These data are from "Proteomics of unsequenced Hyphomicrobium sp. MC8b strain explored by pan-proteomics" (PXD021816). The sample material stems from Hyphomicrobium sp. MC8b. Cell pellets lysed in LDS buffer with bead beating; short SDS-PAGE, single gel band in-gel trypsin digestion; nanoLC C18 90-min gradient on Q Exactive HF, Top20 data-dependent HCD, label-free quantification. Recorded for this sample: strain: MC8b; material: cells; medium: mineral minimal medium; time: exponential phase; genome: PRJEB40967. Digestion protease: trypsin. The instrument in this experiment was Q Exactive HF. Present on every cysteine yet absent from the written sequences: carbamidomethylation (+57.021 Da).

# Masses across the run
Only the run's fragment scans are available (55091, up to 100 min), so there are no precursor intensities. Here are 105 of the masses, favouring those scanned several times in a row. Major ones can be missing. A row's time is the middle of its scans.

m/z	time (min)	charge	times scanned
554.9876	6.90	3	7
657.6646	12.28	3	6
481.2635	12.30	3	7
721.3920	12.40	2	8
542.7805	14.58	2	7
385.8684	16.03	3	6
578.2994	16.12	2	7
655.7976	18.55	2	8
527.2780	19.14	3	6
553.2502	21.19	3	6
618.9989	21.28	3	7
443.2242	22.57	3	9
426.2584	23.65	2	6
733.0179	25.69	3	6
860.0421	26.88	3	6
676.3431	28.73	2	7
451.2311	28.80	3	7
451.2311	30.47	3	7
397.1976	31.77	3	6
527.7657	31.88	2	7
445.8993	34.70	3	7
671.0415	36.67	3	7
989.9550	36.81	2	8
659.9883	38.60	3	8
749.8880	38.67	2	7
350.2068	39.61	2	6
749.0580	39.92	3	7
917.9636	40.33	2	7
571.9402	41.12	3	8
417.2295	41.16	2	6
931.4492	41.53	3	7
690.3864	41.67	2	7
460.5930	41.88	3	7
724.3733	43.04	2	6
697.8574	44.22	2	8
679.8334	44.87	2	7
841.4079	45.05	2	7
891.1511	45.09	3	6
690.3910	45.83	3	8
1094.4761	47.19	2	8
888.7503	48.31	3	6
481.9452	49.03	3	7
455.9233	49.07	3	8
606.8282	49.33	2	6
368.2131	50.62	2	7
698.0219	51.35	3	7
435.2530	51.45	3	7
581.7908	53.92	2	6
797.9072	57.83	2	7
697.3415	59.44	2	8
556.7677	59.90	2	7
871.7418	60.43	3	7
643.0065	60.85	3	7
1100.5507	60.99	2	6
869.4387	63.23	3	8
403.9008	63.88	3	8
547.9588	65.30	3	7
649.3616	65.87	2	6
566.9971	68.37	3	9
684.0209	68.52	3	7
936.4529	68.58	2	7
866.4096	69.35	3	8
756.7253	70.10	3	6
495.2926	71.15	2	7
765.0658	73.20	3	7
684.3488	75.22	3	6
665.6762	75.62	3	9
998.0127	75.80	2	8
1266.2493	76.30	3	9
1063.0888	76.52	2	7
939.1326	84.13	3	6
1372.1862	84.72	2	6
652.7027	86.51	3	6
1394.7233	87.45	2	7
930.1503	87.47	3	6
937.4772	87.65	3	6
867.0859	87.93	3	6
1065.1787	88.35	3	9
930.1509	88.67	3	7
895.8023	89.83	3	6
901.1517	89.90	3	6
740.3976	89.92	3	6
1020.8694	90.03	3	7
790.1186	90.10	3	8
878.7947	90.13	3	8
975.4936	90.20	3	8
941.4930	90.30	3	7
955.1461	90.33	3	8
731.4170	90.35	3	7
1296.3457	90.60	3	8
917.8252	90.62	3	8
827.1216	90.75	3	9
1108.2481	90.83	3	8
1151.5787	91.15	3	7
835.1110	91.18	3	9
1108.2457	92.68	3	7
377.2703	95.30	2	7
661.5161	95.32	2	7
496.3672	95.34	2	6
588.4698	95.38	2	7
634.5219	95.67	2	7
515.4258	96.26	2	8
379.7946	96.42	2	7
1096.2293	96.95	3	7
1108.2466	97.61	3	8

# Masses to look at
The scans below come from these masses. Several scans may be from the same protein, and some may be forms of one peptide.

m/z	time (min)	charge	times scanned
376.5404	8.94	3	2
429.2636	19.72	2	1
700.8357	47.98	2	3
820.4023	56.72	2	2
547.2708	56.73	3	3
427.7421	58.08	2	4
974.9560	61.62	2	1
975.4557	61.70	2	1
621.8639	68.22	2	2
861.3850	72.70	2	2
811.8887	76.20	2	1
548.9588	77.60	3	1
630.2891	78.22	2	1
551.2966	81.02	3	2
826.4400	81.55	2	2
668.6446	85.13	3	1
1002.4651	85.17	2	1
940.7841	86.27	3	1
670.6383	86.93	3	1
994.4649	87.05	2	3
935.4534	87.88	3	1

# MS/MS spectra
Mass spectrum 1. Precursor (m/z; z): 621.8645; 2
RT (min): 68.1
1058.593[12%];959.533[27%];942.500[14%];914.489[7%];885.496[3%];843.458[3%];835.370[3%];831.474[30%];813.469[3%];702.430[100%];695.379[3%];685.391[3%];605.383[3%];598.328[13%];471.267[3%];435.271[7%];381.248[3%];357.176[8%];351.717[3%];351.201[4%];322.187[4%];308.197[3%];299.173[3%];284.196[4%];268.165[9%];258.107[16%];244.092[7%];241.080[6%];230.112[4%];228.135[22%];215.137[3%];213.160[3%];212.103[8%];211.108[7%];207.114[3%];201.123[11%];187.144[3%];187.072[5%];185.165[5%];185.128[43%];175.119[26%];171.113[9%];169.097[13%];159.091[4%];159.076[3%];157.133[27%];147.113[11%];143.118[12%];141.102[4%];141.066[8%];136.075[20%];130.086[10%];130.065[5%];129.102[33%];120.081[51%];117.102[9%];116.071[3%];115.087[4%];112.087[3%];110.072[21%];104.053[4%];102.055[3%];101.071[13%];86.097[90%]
Peptide matches:
  LAVQEPAVLFR - very strong
From: histidine kinase (SAMN04488557_4016, A0A1I7NWK1, Hyphomicrobium facile)
What each peak is: {"175.119": "y1", "322.187": "y2", "435.271": "y3", "605.383": "y5", "702.430": "y6", "351.717": "y6++", "831.474": "y7", "959.533": "y8", "1058.593": "y9", "185.128": "b2", "284.196": "b3", "813.469": "y7-H2O", "942.500": "y8-NH3", "471.267": "y8-H2O++", "157.133": "a2", "141.102": "PA-CO internal", "143.118": "AV-CO internal", "169.097": "PA internal", "171.113": "AV internal", "185.165": "VL-CO internal", "213.160": "VL internal", "228.135": "VQ internal", "230.112": "QE-CO internal", "258.107": "QE internal", "268.165": "PAV internal", "299.173": "AVQ internal", "357.176": "VQE internal", "381.248": "PAVL internal", "86.097": "imm(L/I)", "101.071": "imm(Q)", "102.055": "imm(E)", "112.087": "imm(R-NH3)", "120.081": "imm(F)"}

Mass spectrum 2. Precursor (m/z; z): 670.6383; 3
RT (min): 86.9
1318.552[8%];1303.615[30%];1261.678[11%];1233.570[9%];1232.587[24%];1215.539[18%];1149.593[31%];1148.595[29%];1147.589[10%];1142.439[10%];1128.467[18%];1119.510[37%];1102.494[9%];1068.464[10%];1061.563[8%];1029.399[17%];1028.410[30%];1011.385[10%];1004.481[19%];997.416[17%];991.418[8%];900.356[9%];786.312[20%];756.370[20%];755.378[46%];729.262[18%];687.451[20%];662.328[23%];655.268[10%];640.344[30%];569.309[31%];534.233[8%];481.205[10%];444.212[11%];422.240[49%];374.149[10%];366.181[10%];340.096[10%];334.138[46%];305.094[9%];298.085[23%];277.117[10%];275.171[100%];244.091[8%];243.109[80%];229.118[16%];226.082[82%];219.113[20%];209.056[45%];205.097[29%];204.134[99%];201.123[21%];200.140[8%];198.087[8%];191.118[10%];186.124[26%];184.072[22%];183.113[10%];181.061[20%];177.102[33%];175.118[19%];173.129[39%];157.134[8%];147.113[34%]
Peptide matches: unknown

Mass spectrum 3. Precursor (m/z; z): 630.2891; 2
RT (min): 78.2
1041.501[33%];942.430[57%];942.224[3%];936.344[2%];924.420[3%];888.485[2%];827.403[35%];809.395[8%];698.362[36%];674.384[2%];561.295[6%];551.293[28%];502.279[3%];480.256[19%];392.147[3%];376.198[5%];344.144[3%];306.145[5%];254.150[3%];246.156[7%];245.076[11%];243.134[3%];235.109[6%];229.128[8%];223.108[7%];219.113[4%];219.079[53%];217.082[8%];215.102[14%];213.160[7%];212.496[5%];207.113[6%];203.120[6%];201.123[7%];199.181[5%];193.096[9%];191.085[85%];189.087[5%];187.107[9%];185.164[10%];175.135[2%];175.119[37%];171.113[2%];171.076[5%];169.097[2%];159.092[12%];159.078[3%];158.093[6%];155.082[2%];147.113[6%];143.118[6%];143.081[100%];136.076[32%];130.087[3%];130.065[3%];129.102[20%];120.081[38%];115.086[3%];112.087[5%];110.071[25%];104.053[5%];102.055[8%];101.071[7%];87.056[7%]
Peptide matches:
  SMVDEFASFAR - very strong
From: histidine kinase (SAMN04488557_4016, A0A1I7NWK1, Hyphomicrobium facile)
What each peak is: {"175.119": "y1", "246.156": "y2", "480.256": "y4", "551.293": "y5", "698.362": "y6", "827.403": "y7", "942.430": "y8", "1041.501": "y9", "219.079": "b2", "158.093": "y1-NH3", "229.128": "y2-NH3", "376.198": "y3-NH3", "809.395": "y7-H2O", "924.420": "y8-H2O", "191.085": "a2", "159.078": "AS internal", "187.107": "VD-CO internal", "207.113": "SF-CO internal", "215.102": "VD internal", "217.082": "DE-CO internal", "219.113": "FA internal", "235.109": "SF internal", "245.076": "DE internal", "306.145": "FAS internal", "344.144": "VDE internal", "392.147": "DEF internal", "102.055": "imm(E)", "104.053": "imm(M)", "112.087": "imm(R-NH3)", "120.081": "imm(F)"}

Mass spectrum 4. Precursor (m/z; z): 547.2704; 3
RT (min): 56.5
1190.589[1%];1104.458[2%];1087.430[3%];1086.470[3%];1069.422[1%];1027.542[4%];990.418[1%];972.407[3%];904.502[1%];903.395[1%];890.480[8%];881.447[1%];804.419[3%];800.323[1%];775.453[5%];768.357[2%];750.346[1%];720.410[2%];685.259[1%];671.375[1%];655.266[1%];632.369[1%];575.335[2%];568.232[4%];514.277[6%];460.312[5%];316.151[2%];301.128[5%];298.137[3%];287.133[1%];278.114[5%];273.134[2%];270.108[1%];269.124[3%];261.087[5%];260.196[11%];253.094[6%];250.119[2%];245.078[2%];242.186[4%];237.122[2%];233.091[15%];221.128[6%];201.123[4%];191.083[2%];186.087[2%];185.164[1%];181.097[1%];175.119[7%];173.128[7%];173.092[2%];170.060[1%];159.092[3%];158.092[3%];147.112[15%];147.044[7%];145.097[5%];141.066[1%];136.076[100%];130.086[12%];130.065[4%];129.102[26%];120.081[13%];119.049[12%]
Peptide matches:
  YNATYHDSLDSLLK - very strong
From: Lactate dehydrogenase (SAMN04488557_2639, A0A1I7NLZ1, Hyphomicrobium facile)
What each peak is: {"147.112": "y1", "260.196": "y2", "460.312": "y4", "575.335": "y5", "775.453": "y7", "890.480": "y8", "1027.542": "y9", "514.277": "y9++", "1190.589": "y10", "278.114": "b2", "129.102": "y1-H2O", "130.086": "y1-NH3", "242.186": "y2-H2O", "261.087": "b2-NH3", "250.119": "a2", "145.097": "AT-CO internal", "158.092": "NA-CO internal", "173.092": "AT internal", "173.128": "SL-CO internal", "186.087": "NA internal", "201.123": "SL internal", "253.094": "HD internal", "269.124": "NAT-H2O internal", "273.134": "YH-CO internal", "287.133": "NAT internal", "298.137": "DSL-H2O internal", "301.128": "YH internal", "316.151": "DSL internal", "136.076": "imm(Y)"}

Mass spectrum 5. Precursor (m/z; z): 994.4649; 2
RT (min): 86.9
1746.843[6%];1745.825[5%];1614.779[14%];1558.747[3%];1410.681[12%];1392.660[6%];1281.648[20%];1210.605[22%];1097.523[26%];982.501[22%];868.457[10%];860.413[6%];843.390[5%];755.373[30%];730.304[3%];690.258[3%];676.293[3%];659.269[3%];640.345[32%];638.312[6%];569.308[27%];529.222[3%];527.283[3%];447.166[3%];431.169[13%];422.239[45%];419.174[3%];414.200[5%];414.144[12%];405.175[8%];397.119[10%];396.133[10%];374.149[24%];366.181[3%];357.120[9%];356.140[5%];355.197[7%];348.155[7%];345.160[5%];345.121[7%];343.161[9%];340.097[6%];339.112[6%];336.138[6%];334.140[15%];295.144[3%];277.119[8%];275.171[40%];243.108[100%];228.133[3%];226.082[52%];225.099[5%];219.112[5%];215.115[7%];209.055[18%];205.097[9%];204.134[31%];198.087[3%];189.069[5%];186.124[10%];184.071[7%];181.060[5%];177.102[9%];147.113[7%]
Peptide matches:
  NQMGFEALDNIDAFFAGK - very strong
From: Lactate dehydrogenase (SAMN04488557_2639, A0A1I7NLZ1, Hyphomicrobium facile)
What each peak is: {"147.113": "y1", "204.134": "y2", "275.171": "y3", "422.239": "y4", "569.308": "y5", "640.345": "y6", "755.373": "y7", "868.457": "y8", "982.501": "y9", "1097.523": "y10", "1210.605": "y11", "1281.648": "y12", "1410.681": "y13", "1614.779": "y15", "1745.825": "y16", "243.108": "b2", "374.149": "b3", "431.169": "b4", "186.124": "y2-H2O", "225.099": "b2-H2O", "226.082": "b2-NH3", "356.140": "b3-H2O", "357.120": "b3-NH3", "414.144": "b4-NH3", "690.258": "b6-NH3", "215.115": "a2", "177.102": "GF-CO internal", "189.069": "MG internal", "205.097": "GF internal", "219.112": "AF internal", "228.133": "NI internal", "277.119": "FE internal", "295.144": "FF internal", "334.140": "GFE internal", "336.138": "MGF internal", "343.161": "LDN internal", "348.155": "FEA internal", "366.181": "AFF internal", "405.175": "GFEA internal", "414.200": "ALDN internal", "1746.843": "y16 13C"}

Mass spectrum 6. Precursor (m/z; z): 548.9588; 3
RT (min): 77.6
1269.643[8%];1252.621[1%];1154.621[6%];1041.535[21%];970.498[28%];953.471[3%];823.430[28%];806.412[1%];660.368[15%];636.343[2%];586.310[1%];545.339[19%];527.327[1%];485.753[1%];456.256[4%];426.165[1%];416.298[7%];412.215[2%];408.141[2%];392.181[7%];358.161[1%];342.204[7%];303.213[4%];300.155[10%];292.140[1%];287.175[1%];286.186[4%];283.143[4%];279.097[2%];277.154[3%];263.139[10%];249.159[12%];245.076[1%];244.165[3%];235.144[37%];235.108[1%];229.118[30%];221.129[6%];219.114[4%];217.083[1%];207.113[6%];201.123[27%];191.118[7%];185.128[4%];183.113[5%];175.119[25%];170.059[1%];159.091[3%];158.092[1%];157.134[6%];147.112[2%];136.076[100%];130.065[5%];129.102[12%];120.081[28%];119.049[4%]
Peptide matches:
  VYIDLAFYDELKR - very strong
From: Metalloprotease (SAMN04488557_3718, A0A1I7NV51, Hyphomicrobium facile)
What each peak is: {"175.119": "y1", "303.213": "y2", "416.298": "y3", "545.339": "y4", "660.368": "y5", "823.430": "y6", "412.215": "y6++", "970.498": "y7", "485.753": "y7++", "1041.535": "y8", "1154.621": "y9", "1269.643": "y10", "263.139": "b2", "158.092": "y1-NH3", "286.186": "y2-NH3", "527.327": "y4-H2O", "953.471": "y7-NH3", "1252.621": "y10-NH3", "235.144": "a2", "157.134": "LA-CO internal", "185.128": "LA internal", "191.118": "AF-CO internal", "201.123": "ID-CO internal", "217.083": "DE-CO internal", "219.114": "AF internal", "229.118": "ID internal", "245.076": "DE internal", "249.159": "YI-CO internal", "277.154": "YI internal", "279.097": "YD internal", "300.155": "DLA internal", "342.204": "IDL internal", "358.161": "DEL internal", "392.181": "YID internal", "408.141": "YDE internal", "426.165": "FYD internal", "120.081": "imm(F)", "136.076": "imm(Y)"}

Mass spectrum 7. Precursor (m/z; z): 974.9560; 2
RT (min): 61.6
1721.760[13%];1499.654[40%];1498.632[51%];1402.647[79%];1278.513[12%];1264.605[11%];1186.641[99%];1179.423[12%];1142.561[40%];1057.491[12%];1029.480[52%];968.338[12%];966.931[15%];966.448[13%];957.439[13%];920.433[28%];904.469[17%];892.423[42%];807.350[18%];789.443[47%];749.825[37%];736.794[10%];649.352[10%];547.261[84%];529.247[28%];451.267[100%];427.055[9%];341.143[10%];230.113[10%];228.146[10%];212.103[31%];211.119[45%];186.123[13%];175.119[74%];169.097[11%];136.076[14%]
Peptide matches: no peptide assigned

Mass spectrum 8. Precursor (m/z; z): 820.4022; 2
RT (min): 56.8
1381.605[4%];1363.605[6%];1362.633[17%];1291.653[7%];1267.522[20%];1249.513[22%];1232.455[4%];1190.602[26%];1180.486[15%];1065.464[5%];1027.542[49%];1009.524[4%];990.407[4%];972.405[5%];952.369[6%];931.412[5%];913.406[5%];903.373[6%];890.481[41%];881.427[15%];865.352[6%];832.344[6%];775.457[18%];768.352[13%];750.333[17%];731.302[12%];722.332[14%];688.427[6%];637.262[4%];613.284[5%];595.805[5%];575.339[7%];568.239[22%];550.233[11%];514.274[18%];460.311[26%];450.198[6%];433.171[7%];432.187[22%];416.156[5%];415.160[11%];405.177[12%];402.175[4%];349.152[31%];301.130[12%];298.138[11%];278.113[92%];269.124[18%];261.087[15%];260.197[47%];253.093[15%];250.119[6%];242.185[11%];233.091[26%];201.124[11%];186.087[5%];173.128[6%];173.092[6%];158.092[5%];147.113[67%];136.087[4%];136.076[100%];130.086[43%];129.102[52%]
Same neutral mass as scan 4, at another charge and at about the same time. Shared peaks include scan 4's y2, y4, y5, y7, y8, y9, y9++ and y10.
Peptide matches:
  YNATYHDSLDSLLK - very strong
From: Lactate dehydrogenase (SAMN04488557_2639, A0A1I7NLZ1, Hyphomicrobium facile)
What each peak is: {"147.113": "y1", "260.197": "y2", "460.311": "y4", "575.339": "y5", "688.427": "y6", "775.457": "y7", "890.481": "y8", "1027.542": "y9", "514.274": "y9++", "1190.602": "y10", "595.805": "y10++", "1291.653": "y11", "278.113": "b2", "349.152": "b3", "450.198": "b4", "865.352": "b7", "1065.464": "b9", "1180.486": "b10", "1267.522": "b11", "129.102": "y1-H2O", "130.086": "y1-NH3", "242.185": "y2-H2O", "1009.524": "y9-H2O", "261.087": "b2-NH3", "432.187": "b4-H2O", "1249.513": "b11-H2O", "250.119": "a2", "158.092": "NA-CO internal", "173.092": "AT internal", "173.128": "SL-CO internal", "186.087": "NA internal", "201.124": "SL internal", "253.093": "HD internal", "301.130": "YH internal", "402.175": "TYH internal", "416.156": "YHD internal", "136.076": "imm(Y)"}

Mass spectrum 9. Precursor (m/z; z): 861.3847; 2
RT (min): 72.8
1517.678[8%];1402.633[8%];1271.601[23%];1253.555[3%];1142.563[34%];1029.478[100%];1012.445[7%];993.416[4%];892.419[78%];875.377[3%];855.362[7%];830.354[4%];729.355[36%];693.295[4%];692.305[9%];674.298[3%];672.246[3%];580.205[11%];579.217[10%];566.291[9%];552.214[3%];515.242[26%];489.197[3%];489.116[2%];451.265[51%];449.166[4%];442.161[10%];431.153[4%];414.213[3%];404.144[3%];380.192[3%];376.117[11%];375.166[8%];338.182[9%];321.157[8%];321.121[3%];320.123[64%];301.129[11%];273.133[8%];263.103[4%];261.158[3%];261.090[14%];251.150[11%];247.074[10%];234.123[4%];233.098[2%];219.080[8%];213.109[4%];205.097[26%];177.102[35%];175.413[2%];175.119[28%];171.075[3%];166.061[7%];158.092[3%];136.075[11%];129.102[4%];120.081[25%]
Peptide matches: not identified

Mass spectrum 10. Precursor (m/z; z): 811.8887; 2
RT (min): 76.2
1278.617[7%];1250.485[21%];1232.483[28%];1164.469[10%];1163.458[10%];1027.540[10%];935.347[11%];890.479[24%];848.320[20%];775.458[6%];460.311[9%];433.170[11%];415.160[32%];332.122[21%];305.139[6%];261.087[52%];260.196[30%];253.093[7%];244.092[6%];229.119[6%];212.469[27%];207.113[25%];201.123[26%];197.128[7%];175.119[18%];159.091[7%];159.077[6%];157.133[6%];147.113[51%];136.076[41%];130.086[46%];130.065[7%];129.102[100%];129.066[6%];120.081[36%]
Compared with scan 4, this peptide measures about 17.03 Da lighter. Shared peaks include that scan's y1, y2, y4, y7, y8 and y9. Shifted by that mass: scan 4's b2 to 261.087.
Peptide matches:
  YN(-17.03)ATYHDSLDSLLK - moderate
From: Lactate dehydrogenase (SAMN04488557_2639, A0A1I7NLZ1, Hyphomicrobium facile), if the peptide is right
What each peak is: {"147.113": "y1", "260.196": "y2", "460.311": "y4", "775.458": "y7", "890.479": "y8", "1027.540": "y9", "261.087": "b2", "332.122": "b3", "433.170": "b4", "848.320": "b7", "935.347": "b8", "1163.458": "b10", "1250.485": "b11", "129.102": "y1-H2O", "130.086": "y1-NH3", "415.160": "b4-H2O", "1232.483": "b11-H2O", "201.123": "SL internal", "229.119": "LD internal", "253.093": "HD internal", "136.076": "imm(Y)", "1164.469": "b10 13C"}

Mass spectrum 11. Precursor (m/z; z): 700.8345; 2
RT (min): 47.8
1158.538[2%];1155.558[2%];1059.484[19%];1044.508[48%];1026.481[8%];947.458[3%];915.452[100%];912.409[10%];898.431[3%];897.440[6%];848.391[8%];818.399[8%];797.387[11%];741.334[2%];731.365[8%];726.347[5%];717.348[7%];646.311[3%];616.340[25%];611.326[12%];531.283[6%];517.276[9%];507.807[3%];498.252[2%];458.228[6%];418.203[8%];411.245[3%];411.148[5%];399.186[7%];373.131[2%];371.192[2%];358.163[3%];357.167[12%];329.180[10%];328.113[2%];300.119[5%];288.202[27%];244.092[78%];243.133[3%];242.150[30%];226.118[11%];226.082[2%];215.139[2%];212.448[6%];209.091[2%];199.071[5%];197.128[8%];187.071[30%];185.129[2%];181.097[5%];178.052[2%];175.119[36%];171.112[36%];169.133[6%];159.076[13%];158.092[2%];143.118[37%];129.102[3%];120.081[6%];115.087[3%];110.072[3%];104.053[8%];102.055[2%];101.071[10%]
Peptide matches:
  MPQPVMADQDLR - very strong
From: a variant or close relative of histidine kinase (SAMN04488557_4016, A0A1I7NWK1, Hyphomicrobium facile)
What each peak is: {"175.119": "y1", "288.202": "y2", "531.283": "y4", "646.311": "y5", "717.348": "y6", "848.391": "y7", "947.458": "y8", "1044.508": "y9", "158.092": "y1-NH3", "101.071": "imm(Q)", "104.053": "imm(M)"}

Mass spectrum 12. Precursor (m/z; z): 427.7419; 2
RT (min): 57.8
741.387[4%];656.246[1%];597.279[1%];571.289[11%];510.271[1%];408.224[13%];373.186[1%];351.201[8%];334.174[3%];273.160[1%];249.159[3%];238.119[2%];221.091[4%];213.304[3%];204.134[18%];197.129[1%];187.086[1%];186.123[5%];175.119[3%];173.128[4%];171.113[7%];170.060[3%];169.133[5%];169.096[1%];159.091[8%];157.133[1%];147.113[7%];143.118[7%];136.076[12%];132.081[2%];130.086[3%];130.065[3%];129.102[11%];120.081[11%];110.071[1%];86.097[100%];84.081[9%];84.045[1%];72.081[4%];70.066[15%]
Peptide matches:
  LGIYGFGK - very strong
From: Lactate dehydrogenase (SAMN04488557_2639, A0A1I7NLZ1, Hyphomicrobium facile)
What each peak is: {"147.113": "y1", "204.134": "y2", "351.201": "y3", "408.224": "y4", "571.289": "y5", "741.387": "y7", "171.113": "b2", "129.102": "y1-H2O", "130.086": "y1-NH3", "186.123": "y2-H2O", "334.174": "y3-NH3", "143.118": "a2", "221.091": "YG internal", "84.081": "imm(K-NH3)", "86.097": "imm(L/I)", "120.081": "imm(F)", "136.076": "imm(Y)"}

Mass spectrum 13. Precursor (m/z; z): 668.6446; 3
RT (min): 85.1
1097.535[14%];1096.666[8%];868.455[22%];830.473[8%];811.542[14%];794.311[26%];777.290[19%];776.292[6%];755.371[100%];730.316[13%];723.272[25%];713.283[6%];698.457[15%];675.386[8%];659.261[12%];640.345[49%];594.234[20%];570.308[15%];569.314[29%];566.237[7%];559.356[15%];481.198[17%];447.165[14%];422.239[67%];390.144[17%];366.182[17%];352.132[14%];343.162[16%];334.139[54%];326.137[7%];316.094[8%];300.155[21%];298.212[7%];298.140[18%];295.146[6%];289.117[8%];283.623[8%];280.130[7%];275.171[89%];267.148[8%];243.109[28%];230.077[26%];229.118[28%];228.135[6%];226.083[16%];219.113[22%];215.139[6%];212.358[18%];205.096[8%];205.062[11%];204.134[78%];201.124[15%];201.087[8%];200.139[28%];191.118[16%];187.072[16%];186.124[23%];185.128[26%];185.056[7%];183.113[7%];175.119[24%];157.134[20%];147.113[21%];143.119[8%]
Compared with scan 5, this peptide measures about 16.00 Da heavier. Recurring here: that scan's y1, y2, y3, y4, y6, y7, y8 and y10. Moved by the same mass: that scan's b3 to 390.144, b4 to 447.165.
Peptide matches:
  NQM(+15.99)GFEALDNIDAFFAGK - very strong
From: Lactate dehydrogenase (SAMN04488557_2639, A0A1I7NLZ1, Hyphomicrobium facile)
What each peak is: {"147.113": "y1", "204.134": "y2", "275.171": "y3", "422.239": "y4", "640.345": "y6", "755.371": "y7", "868.455": "y8", "1097.535": "y10", "243.109": "b2", "390.144": "b3", "447.165": "b4", "594.234": "b5", "723.272": "b6", "794.311": "b7", "186.124": "y2-H2O", "226.083": "b2-NH3", "730.316": "b7-CH4SO", "777.290": "b7-NH3", "566.237": "a5", "157.134": "AL-CO internal", "185.128": "AL internal", "187.072": "DA internal", "191.118": "AF-CO internal", "200.139": "NI-CO internal", "201.087": "EA internal", "201.124": "LD-CO internal", "205.062": "M(+15.99)G internal", "205.096": "GF internal", "219.113": "AF internal", "228.135": "NI internal", "229.118": "LD internal", "230.077": "DN internal", "267.148": "FF-CO internal", "295.146": "FF internal", "300.155": "ALD internal", "334.139": "GFE internal", "343.162": "LDN internal", "352.132": "M(+15.99)GF internal", "366.182": "AFF internal"}

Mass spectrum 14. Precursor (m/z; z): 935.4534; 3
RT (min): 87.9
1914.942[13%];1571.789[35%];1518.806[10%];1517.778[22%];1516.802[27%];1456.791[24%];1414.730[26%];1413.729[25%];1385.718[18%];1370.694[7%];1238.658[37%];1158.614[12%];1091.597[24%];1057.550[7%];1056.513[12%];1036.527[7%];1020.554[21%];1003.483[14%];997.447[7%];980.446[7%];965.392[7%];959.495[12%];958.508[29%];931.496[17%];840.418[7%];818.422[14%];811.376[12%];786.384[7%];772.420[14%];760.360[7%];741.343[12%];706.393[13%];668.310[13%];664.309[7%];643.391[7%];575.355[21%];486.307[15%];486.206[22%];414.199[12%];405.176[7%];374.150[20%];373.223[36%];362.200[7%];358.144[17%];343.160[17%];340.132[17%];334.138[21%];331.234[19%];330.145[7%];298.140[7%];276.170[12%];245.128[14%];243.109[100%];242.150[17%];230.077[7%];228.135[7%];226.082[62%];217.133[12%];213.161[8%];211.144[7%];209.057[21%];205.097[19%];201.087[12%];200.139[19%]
Peptide matches:
  NQMGFEALDNIDAFFAGKD(+14.02)MPFKLA - very weak
  NQMGFEALDNIDAFFAGK(+14.02)DMPFKLA - very weak
From: Lactate dehydrogenase (SAMN04488557_2639, A0A1I7NLZ1, Hyphomicrobium facile), if the peptide is right
What each peak is, taking the likeliest candidate: {"331.234": "y3", "575.355": "y5", "706.393": "y6", "1020.554": "y9", "1091.597": "y10", "1238.658": "y11", "1385.718": "y12", "1571.789": "y14", "243.109": "b2", "374.150": "b3", "226.082": "b2-NH3", "334.138": "GFE internal", "343.160": "LDN internal", "358.144": "D(+14.02)MP internal", "373.223": "PFK internal", "405.176": "GFEA internal", "414.199": "ALDN internal", "486.307": "PFKL internal"}

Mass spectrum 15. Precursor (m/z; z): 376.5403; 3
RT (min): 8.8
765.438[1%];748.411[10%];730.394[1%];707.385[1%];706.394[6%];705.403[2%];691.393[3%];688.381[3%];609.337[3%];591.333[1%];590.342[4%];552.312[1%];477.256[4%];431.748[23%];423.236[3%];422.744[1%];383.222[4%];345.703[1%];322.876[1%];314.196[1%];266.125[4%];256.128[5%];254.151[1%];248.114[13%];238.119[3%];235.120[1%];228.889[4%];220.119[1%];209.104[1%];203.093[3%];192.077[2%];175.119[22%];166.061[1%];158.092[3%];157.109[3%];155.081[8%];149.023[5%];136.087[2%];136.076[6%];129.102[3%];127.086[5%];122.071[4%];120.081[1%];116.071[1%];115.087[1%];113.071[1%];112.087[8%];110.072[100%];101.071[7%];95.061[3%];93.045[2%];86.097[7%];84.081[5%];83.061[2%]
Peptide matches: no confident match

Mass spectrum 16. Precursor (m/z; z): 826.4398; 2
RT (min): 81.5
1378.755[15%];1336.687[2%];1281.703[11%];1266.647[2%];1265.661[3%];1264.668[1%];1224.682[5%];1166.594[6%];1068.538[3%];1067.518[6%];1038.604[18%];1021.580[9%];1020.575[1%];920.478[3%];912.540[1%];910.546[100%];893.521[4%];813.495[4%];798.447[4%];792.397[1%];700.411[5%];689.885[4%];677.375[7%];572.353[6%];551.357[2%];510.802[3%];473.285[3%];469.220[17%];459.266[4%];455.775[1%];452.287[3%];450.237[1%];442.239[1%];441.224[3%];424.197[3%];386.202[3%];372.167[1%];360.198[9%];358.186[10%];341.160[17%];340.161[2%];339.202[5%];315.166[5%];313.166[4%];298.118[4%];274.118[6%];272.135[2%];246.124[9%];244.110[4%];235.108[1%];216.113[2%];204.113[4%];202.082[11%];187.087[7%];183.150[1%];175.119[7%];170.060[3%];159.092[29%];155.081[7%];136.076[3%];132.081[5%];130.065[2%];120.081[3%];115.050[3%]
Peptide matches:
  SWPGWQPLQLVGQR - very strong
From: Lactate dehydrogenase (SAMN04488557_2639, A0A1I7NLZ1, Hyphomicrobium facile)
What each peak is: {"175.119": "y1", "360.198": "y3", "459.266": "y4", "572.353": "y5", "700.411": "y6", "813.495": "y7", "910.546": "y8", "455.775": "y8++", "1038.604": "y9", "1224.682": "y10", "1281.703": "y11", "1378.755": "y12", "689.885": "y12++", "274.118": "b2", "442.239": "y4-NH3", "893.521": "y8-NH3", "1021.580": "y9-NH3", "1264.668": "y11-NH3", "246.124": "a2", "155.081": "PG internal", "216.113": "GW-CO internal", "244.110": "GW internal", "339.202": "QPL internal", "341.160": "WPG internal", "372.167": "GWQ internal", "452.287": "PLQL internal", "469.220": "PGWQ internal", "551.357": "PLQLV internal", "159.092": "imm(W)"}

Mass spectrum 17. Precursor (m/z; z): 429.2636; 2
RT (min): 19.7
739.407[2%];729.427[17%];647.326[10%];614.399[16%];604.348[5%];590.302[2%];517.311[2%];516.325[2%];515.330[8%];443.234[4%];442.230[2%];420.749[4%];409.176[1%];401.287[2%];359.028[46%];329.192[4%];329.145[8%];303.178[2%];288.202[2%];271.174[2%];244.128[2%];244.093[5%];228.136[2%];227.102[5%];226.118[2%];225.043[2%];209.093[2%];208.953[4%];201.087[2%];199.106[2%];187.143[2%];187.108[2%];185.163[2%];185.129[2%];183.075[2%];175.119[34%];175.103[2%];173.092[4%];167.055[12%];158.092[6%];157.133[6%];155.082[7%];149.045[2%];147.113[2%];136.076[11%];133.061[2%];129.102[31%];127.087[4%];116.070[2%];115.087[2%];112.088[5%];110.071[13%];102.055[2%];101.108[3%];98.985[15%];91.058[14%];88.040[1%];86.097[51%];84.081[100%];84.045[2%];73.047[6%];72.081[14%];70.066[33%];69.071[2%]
Peptide matches:
  KDVNLIR - very strong
From: Outer membrane lipoprotein-sorting protein (SAMN04488557_3295, A0A1I7NSP5, Hyphomicrobium facile)
What each peak is: {"175.119": "y1", "288.202": "y2", "401.287": "y3", "515.330": "y4", "614.399": "y5", "729.427": "y6", "244.128": "b2", "158.092": "y1-NH3", "271.174": "y2-NH3", "226.118": "b2-H2O", "227.102": "b2-NH3", "101.108": "a1", "420.749": "p-NH3++", "329.145": "DVN internal", "442.230": "DVNL internal", "72.081": "imm(V)", "84.081": "imm(K-NH3)", "86.097": "imm(L/I)", "88.040": "imm(D)", "112.088": "imm(R-NH3)"}

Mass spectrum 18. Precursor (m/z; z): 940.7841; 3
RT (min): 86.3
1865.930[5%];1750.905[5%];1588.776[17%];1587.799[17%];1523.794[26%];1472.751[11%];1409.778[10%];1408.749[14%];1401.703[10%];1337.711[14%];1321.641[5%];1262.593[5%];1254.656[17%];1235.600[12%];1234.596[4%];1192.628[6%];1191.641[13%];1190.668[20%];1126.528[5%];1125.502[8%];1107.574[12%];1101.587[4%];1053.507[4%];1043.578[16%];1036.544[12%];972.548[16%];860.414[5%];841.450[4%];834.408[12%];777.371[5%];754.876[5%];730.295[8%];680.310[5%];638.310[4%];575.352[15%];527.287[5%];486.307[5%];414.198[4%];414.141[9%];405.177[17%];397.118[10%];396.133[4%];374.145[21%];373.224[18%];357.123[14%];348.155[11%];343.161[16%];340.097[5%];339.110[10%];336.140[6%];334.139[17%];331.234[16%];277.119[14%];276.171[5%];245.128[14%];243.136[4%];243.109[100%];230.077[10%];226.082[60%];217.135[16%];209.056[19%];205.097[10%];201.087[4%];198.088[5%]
Peptide matches: unidentified

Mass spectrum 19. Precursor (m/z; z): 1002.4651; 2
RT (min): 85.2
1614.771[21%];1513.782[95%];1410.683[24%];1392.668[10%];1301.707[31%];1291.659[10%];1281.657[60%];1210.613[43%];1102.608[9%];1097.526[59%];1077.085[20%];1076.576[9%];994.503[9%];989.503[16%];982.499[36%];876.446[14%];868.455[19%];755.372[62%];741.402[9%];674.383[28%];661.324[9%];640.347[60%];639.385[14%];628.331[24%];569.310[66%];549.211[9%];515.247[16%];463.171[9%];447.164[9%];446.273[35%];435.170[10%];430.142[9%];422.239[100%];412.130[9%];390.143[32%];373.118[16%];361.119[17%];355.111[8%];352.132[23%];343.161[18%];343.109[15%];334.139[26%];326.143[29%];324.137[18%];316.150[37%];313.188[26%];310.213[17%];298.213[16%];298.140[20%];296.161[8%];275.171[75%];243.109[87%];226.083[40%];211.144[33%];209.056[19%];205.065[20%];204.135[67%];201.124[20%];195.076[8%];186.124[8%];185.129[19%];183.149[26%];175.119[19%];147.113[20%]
The same neutral mass as scan 13, in a different charge state and at about the same time. Shared peaks include that scan's y1, y2, y3, y4, y6, y7, y8 and y10.
Peptide matches:
  NQM(+15.99)GFEALDNIDAFFAGK - very strong
From: Lactate dehydrogenase (SAMN04488557_2639, A0A1I7NLZ1, Hyphomicrobium facile)
What each peak is: {"147.113": "y1", "204.135": "y2", "275.171": "y3", "422.239": "y4", "569.310": "y5", "640.347": "y6", "755.372": "y7", "868.455": "y8", "982.499": "y9", "1097.526": "y10", "1210.613": "y11", "1281.657": "y12", "1410.683": "y13", "1614.771": "y15", "243.109": "b2", "390.143": "b3", "447.164": "b4", "186.124": "y2-H2O", "1392.668": "y13-H2O", "226.083": "b2-NH3", "326.143": "b3-CH4SO", "373.118": "b3-NH3", "430.142": "b4-NH3", "185.129": "AL internal", "205.065": "M(+15.99)G internal", "334.139": "GFE internal", "343.161": "LDN internal", "352.132": "M(+15.99)GF internal"}

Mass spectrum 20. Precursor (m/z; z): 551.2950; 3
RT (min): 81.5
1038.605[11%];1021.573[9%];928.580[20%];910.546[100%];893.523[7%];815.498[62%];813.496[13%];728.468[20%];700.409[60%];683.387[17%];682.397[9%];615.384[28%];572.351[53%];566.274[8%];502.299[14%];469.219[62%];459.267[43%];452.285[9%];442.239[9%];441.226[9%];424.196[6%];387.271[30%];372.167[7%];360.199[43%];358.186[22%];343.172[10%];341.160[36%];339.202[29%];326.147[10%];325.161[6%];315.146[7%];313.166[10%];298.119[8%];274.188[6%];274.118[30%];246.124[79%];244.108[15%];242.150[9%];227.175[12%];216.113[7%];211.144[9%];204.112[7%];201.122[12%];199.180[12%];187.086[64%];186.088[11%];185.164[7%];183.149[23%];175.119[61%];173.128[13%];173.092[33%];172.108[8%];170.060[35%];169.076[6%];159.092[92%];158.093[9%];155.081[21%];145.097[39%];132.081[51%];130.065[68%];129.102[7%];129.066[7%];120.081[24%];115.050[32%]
Same neutral mass as scan 16, at another charge and at about the same time. Recurring here: scan 16's y1, y3, y4, y5, y6, y7, y8 and y9.
Peptide matches:
  SWPGWQPLQLVGQR - very strong
From: Lactate dehydrogenase (SAMN04488557_2639, A0A1I7NLZ1, Hyphomicrobium facile)
What each peak is: {"175.119": "y1", "360.199": "y3", "459.267": "y4", "572.351": "y5", "700.409": "y6", "813.496": "y7", "910.546": "y8", "1038.605": "y9", "274.118": "b2", "158.093": "y1-NH3", "442.239": "y4-NH3", "683.387": "y6-NH3", "893.523": "y8-NH3", "1021.573": "y9-NH3", "246.124": "a2", "155.081": "PG internal", "183.149": "PL-CO internal", "186.088": "GQ internal", "211.144": "PL internal", "216.113": "GW-CO internal", "242.150": "LQ internal", "244.108": "GW internal", "315.146": "WQ internal", "339.202": "QPL internal", "341.160": "WPG internal", "372.167": "GWQ internal", "452.285": "PLQL internal", "469.219": "PGWQ internal", "566.274": "PGWQP internal", "159.092": "imm(W)"}

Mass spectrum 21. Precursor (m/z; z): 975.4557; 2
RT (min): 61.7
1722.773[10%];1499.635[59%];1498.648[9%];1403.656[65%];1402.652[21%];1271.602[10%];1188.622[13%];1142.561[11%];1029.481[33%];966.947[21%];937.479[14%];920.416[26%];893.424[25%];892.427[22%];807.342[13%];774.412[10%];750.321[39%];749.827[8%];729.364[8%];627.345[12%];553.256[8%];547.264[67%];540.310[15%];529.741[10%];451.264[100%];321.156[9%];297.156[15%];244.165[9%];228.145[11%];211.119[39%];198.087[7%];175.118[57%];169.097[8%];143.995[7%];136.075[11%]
Peptide matches:
  ARGFDM(+15.99)NIHYYDIYR - very strong
From: Lactate dehydrogenase (SAMN04488557_2639, A0A1I7NLZ1, Hyphomicrobium facile)
What each peak is: {"175.118": "y1", "451.264": "y3", "729.364": "y5", "892.427": "y6", "1029.481": "y7", "1142.561": "y8", "1403.656": "y10", "1722.773": "y13", "228.145": "b2", "547.264": "b5", "529.741": "b9++", "1499.635": "b12", "750.321": "b12++", "321.156": "y2-NH3", "211.119": "b2-NH3", "966.947": "p-NH3++", "136.075": "imm(Y)", "893.424": "y6 13C"}

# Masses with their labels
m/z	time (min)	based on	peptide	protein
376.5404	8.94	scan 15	unknown	-
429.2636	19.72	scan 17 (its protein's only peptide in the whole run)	KDVNLIR	Outer membrane lipoprotein-sorting protein (A0A1I7NSP5) (rests on one peptide)
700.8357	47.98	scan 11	MPQPVMADQDLR	a variant or close relative of histidine kinase (A0A1I7NWK1)
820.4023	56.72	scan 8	YNATYHDSLDSLLK	Lactate dehydrogenase (A0A1I7NLZ1)
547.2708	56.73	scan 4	YNATYHDSLDSLLK	Lactate dehydrogenase (A0A1I7NLZ1)
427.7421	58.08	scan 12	LGIYGFGK	Lactate dehydrogenase (A0A1I7NLZ1)
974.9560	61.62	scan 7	unknown	-
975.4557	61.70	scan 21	ARGFDM(+15.99)NIHYYDIYR	Lactate dehydrogenase (A0A1I7NLZ1)
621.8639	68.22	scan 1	LAVQEPAVLFR	histidine kinase (A0A1I7NWK1)
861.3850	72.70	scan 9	unknown	-
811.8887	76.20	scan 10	YN(-17.03)ATYHDSLDSLLK (uncertain)	Lactate dehydrogenase (A0A1I7NLZ1), if the peptide is right
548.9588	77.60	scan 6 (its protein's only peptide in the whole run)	VYIDLAFYDELKR	Metalloprotease (A0A1I7NV51) (rests on one peptide)
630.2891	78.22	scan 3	SMVDEFASFAR	histidine kinase (A0A1I7NWK1)
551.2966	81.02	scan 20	SWPGWQPLQLVGQR	Lactate dehydrogenase (A0A1I7NLZ1)
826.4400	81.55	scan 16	SWPGWQPLQLVGQR	Lactate dehydrogenase (A0A1I7NLZ1)
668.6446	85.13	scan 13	NQM(+15.99)GFEALDNIDAFFAGK	Lactate dehydrogenase (A0A1I7NLZ1)
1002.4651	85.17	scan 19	NQM(+15.99)GFEALDNIDAFFAGK	Lactate dehydrogenase (A0A1I7NLZ1)
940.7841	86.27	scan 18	unknown	-
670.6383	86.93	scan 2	unknown	-
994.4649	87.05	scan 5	NQMGFEALDNIDAFFAGK	Lactate dehydrogenase (A0A1I7NLZ1)
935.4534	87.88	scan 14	NQMGFEALDNIDAFFAGKD(+14.02)MPFKLA (only a guess)	Lactate dehydrogenase (A0A1I7NLZ1), if the peptide is right

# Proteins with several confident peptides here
- Scans 1, 3 and 11: 3 peptides of histidine kinase (SAMN04488557_4016, A0A1I7NWK1, Hyphomicrobium facile) or of its close relatives.
- Scans 4, 5, 8, 12, 13, 16, 19, 20 and 21: 5 peptides of Lactate dehydrogenase (SAMN04488557_2639, A0A1I7NLZ1, Hyphomicrobium facile). These scans cover residues 132-145, 151-158, 167-181, 190-203 and 298-315 of its 322 residues. Scans 10 and 14 may belong here too.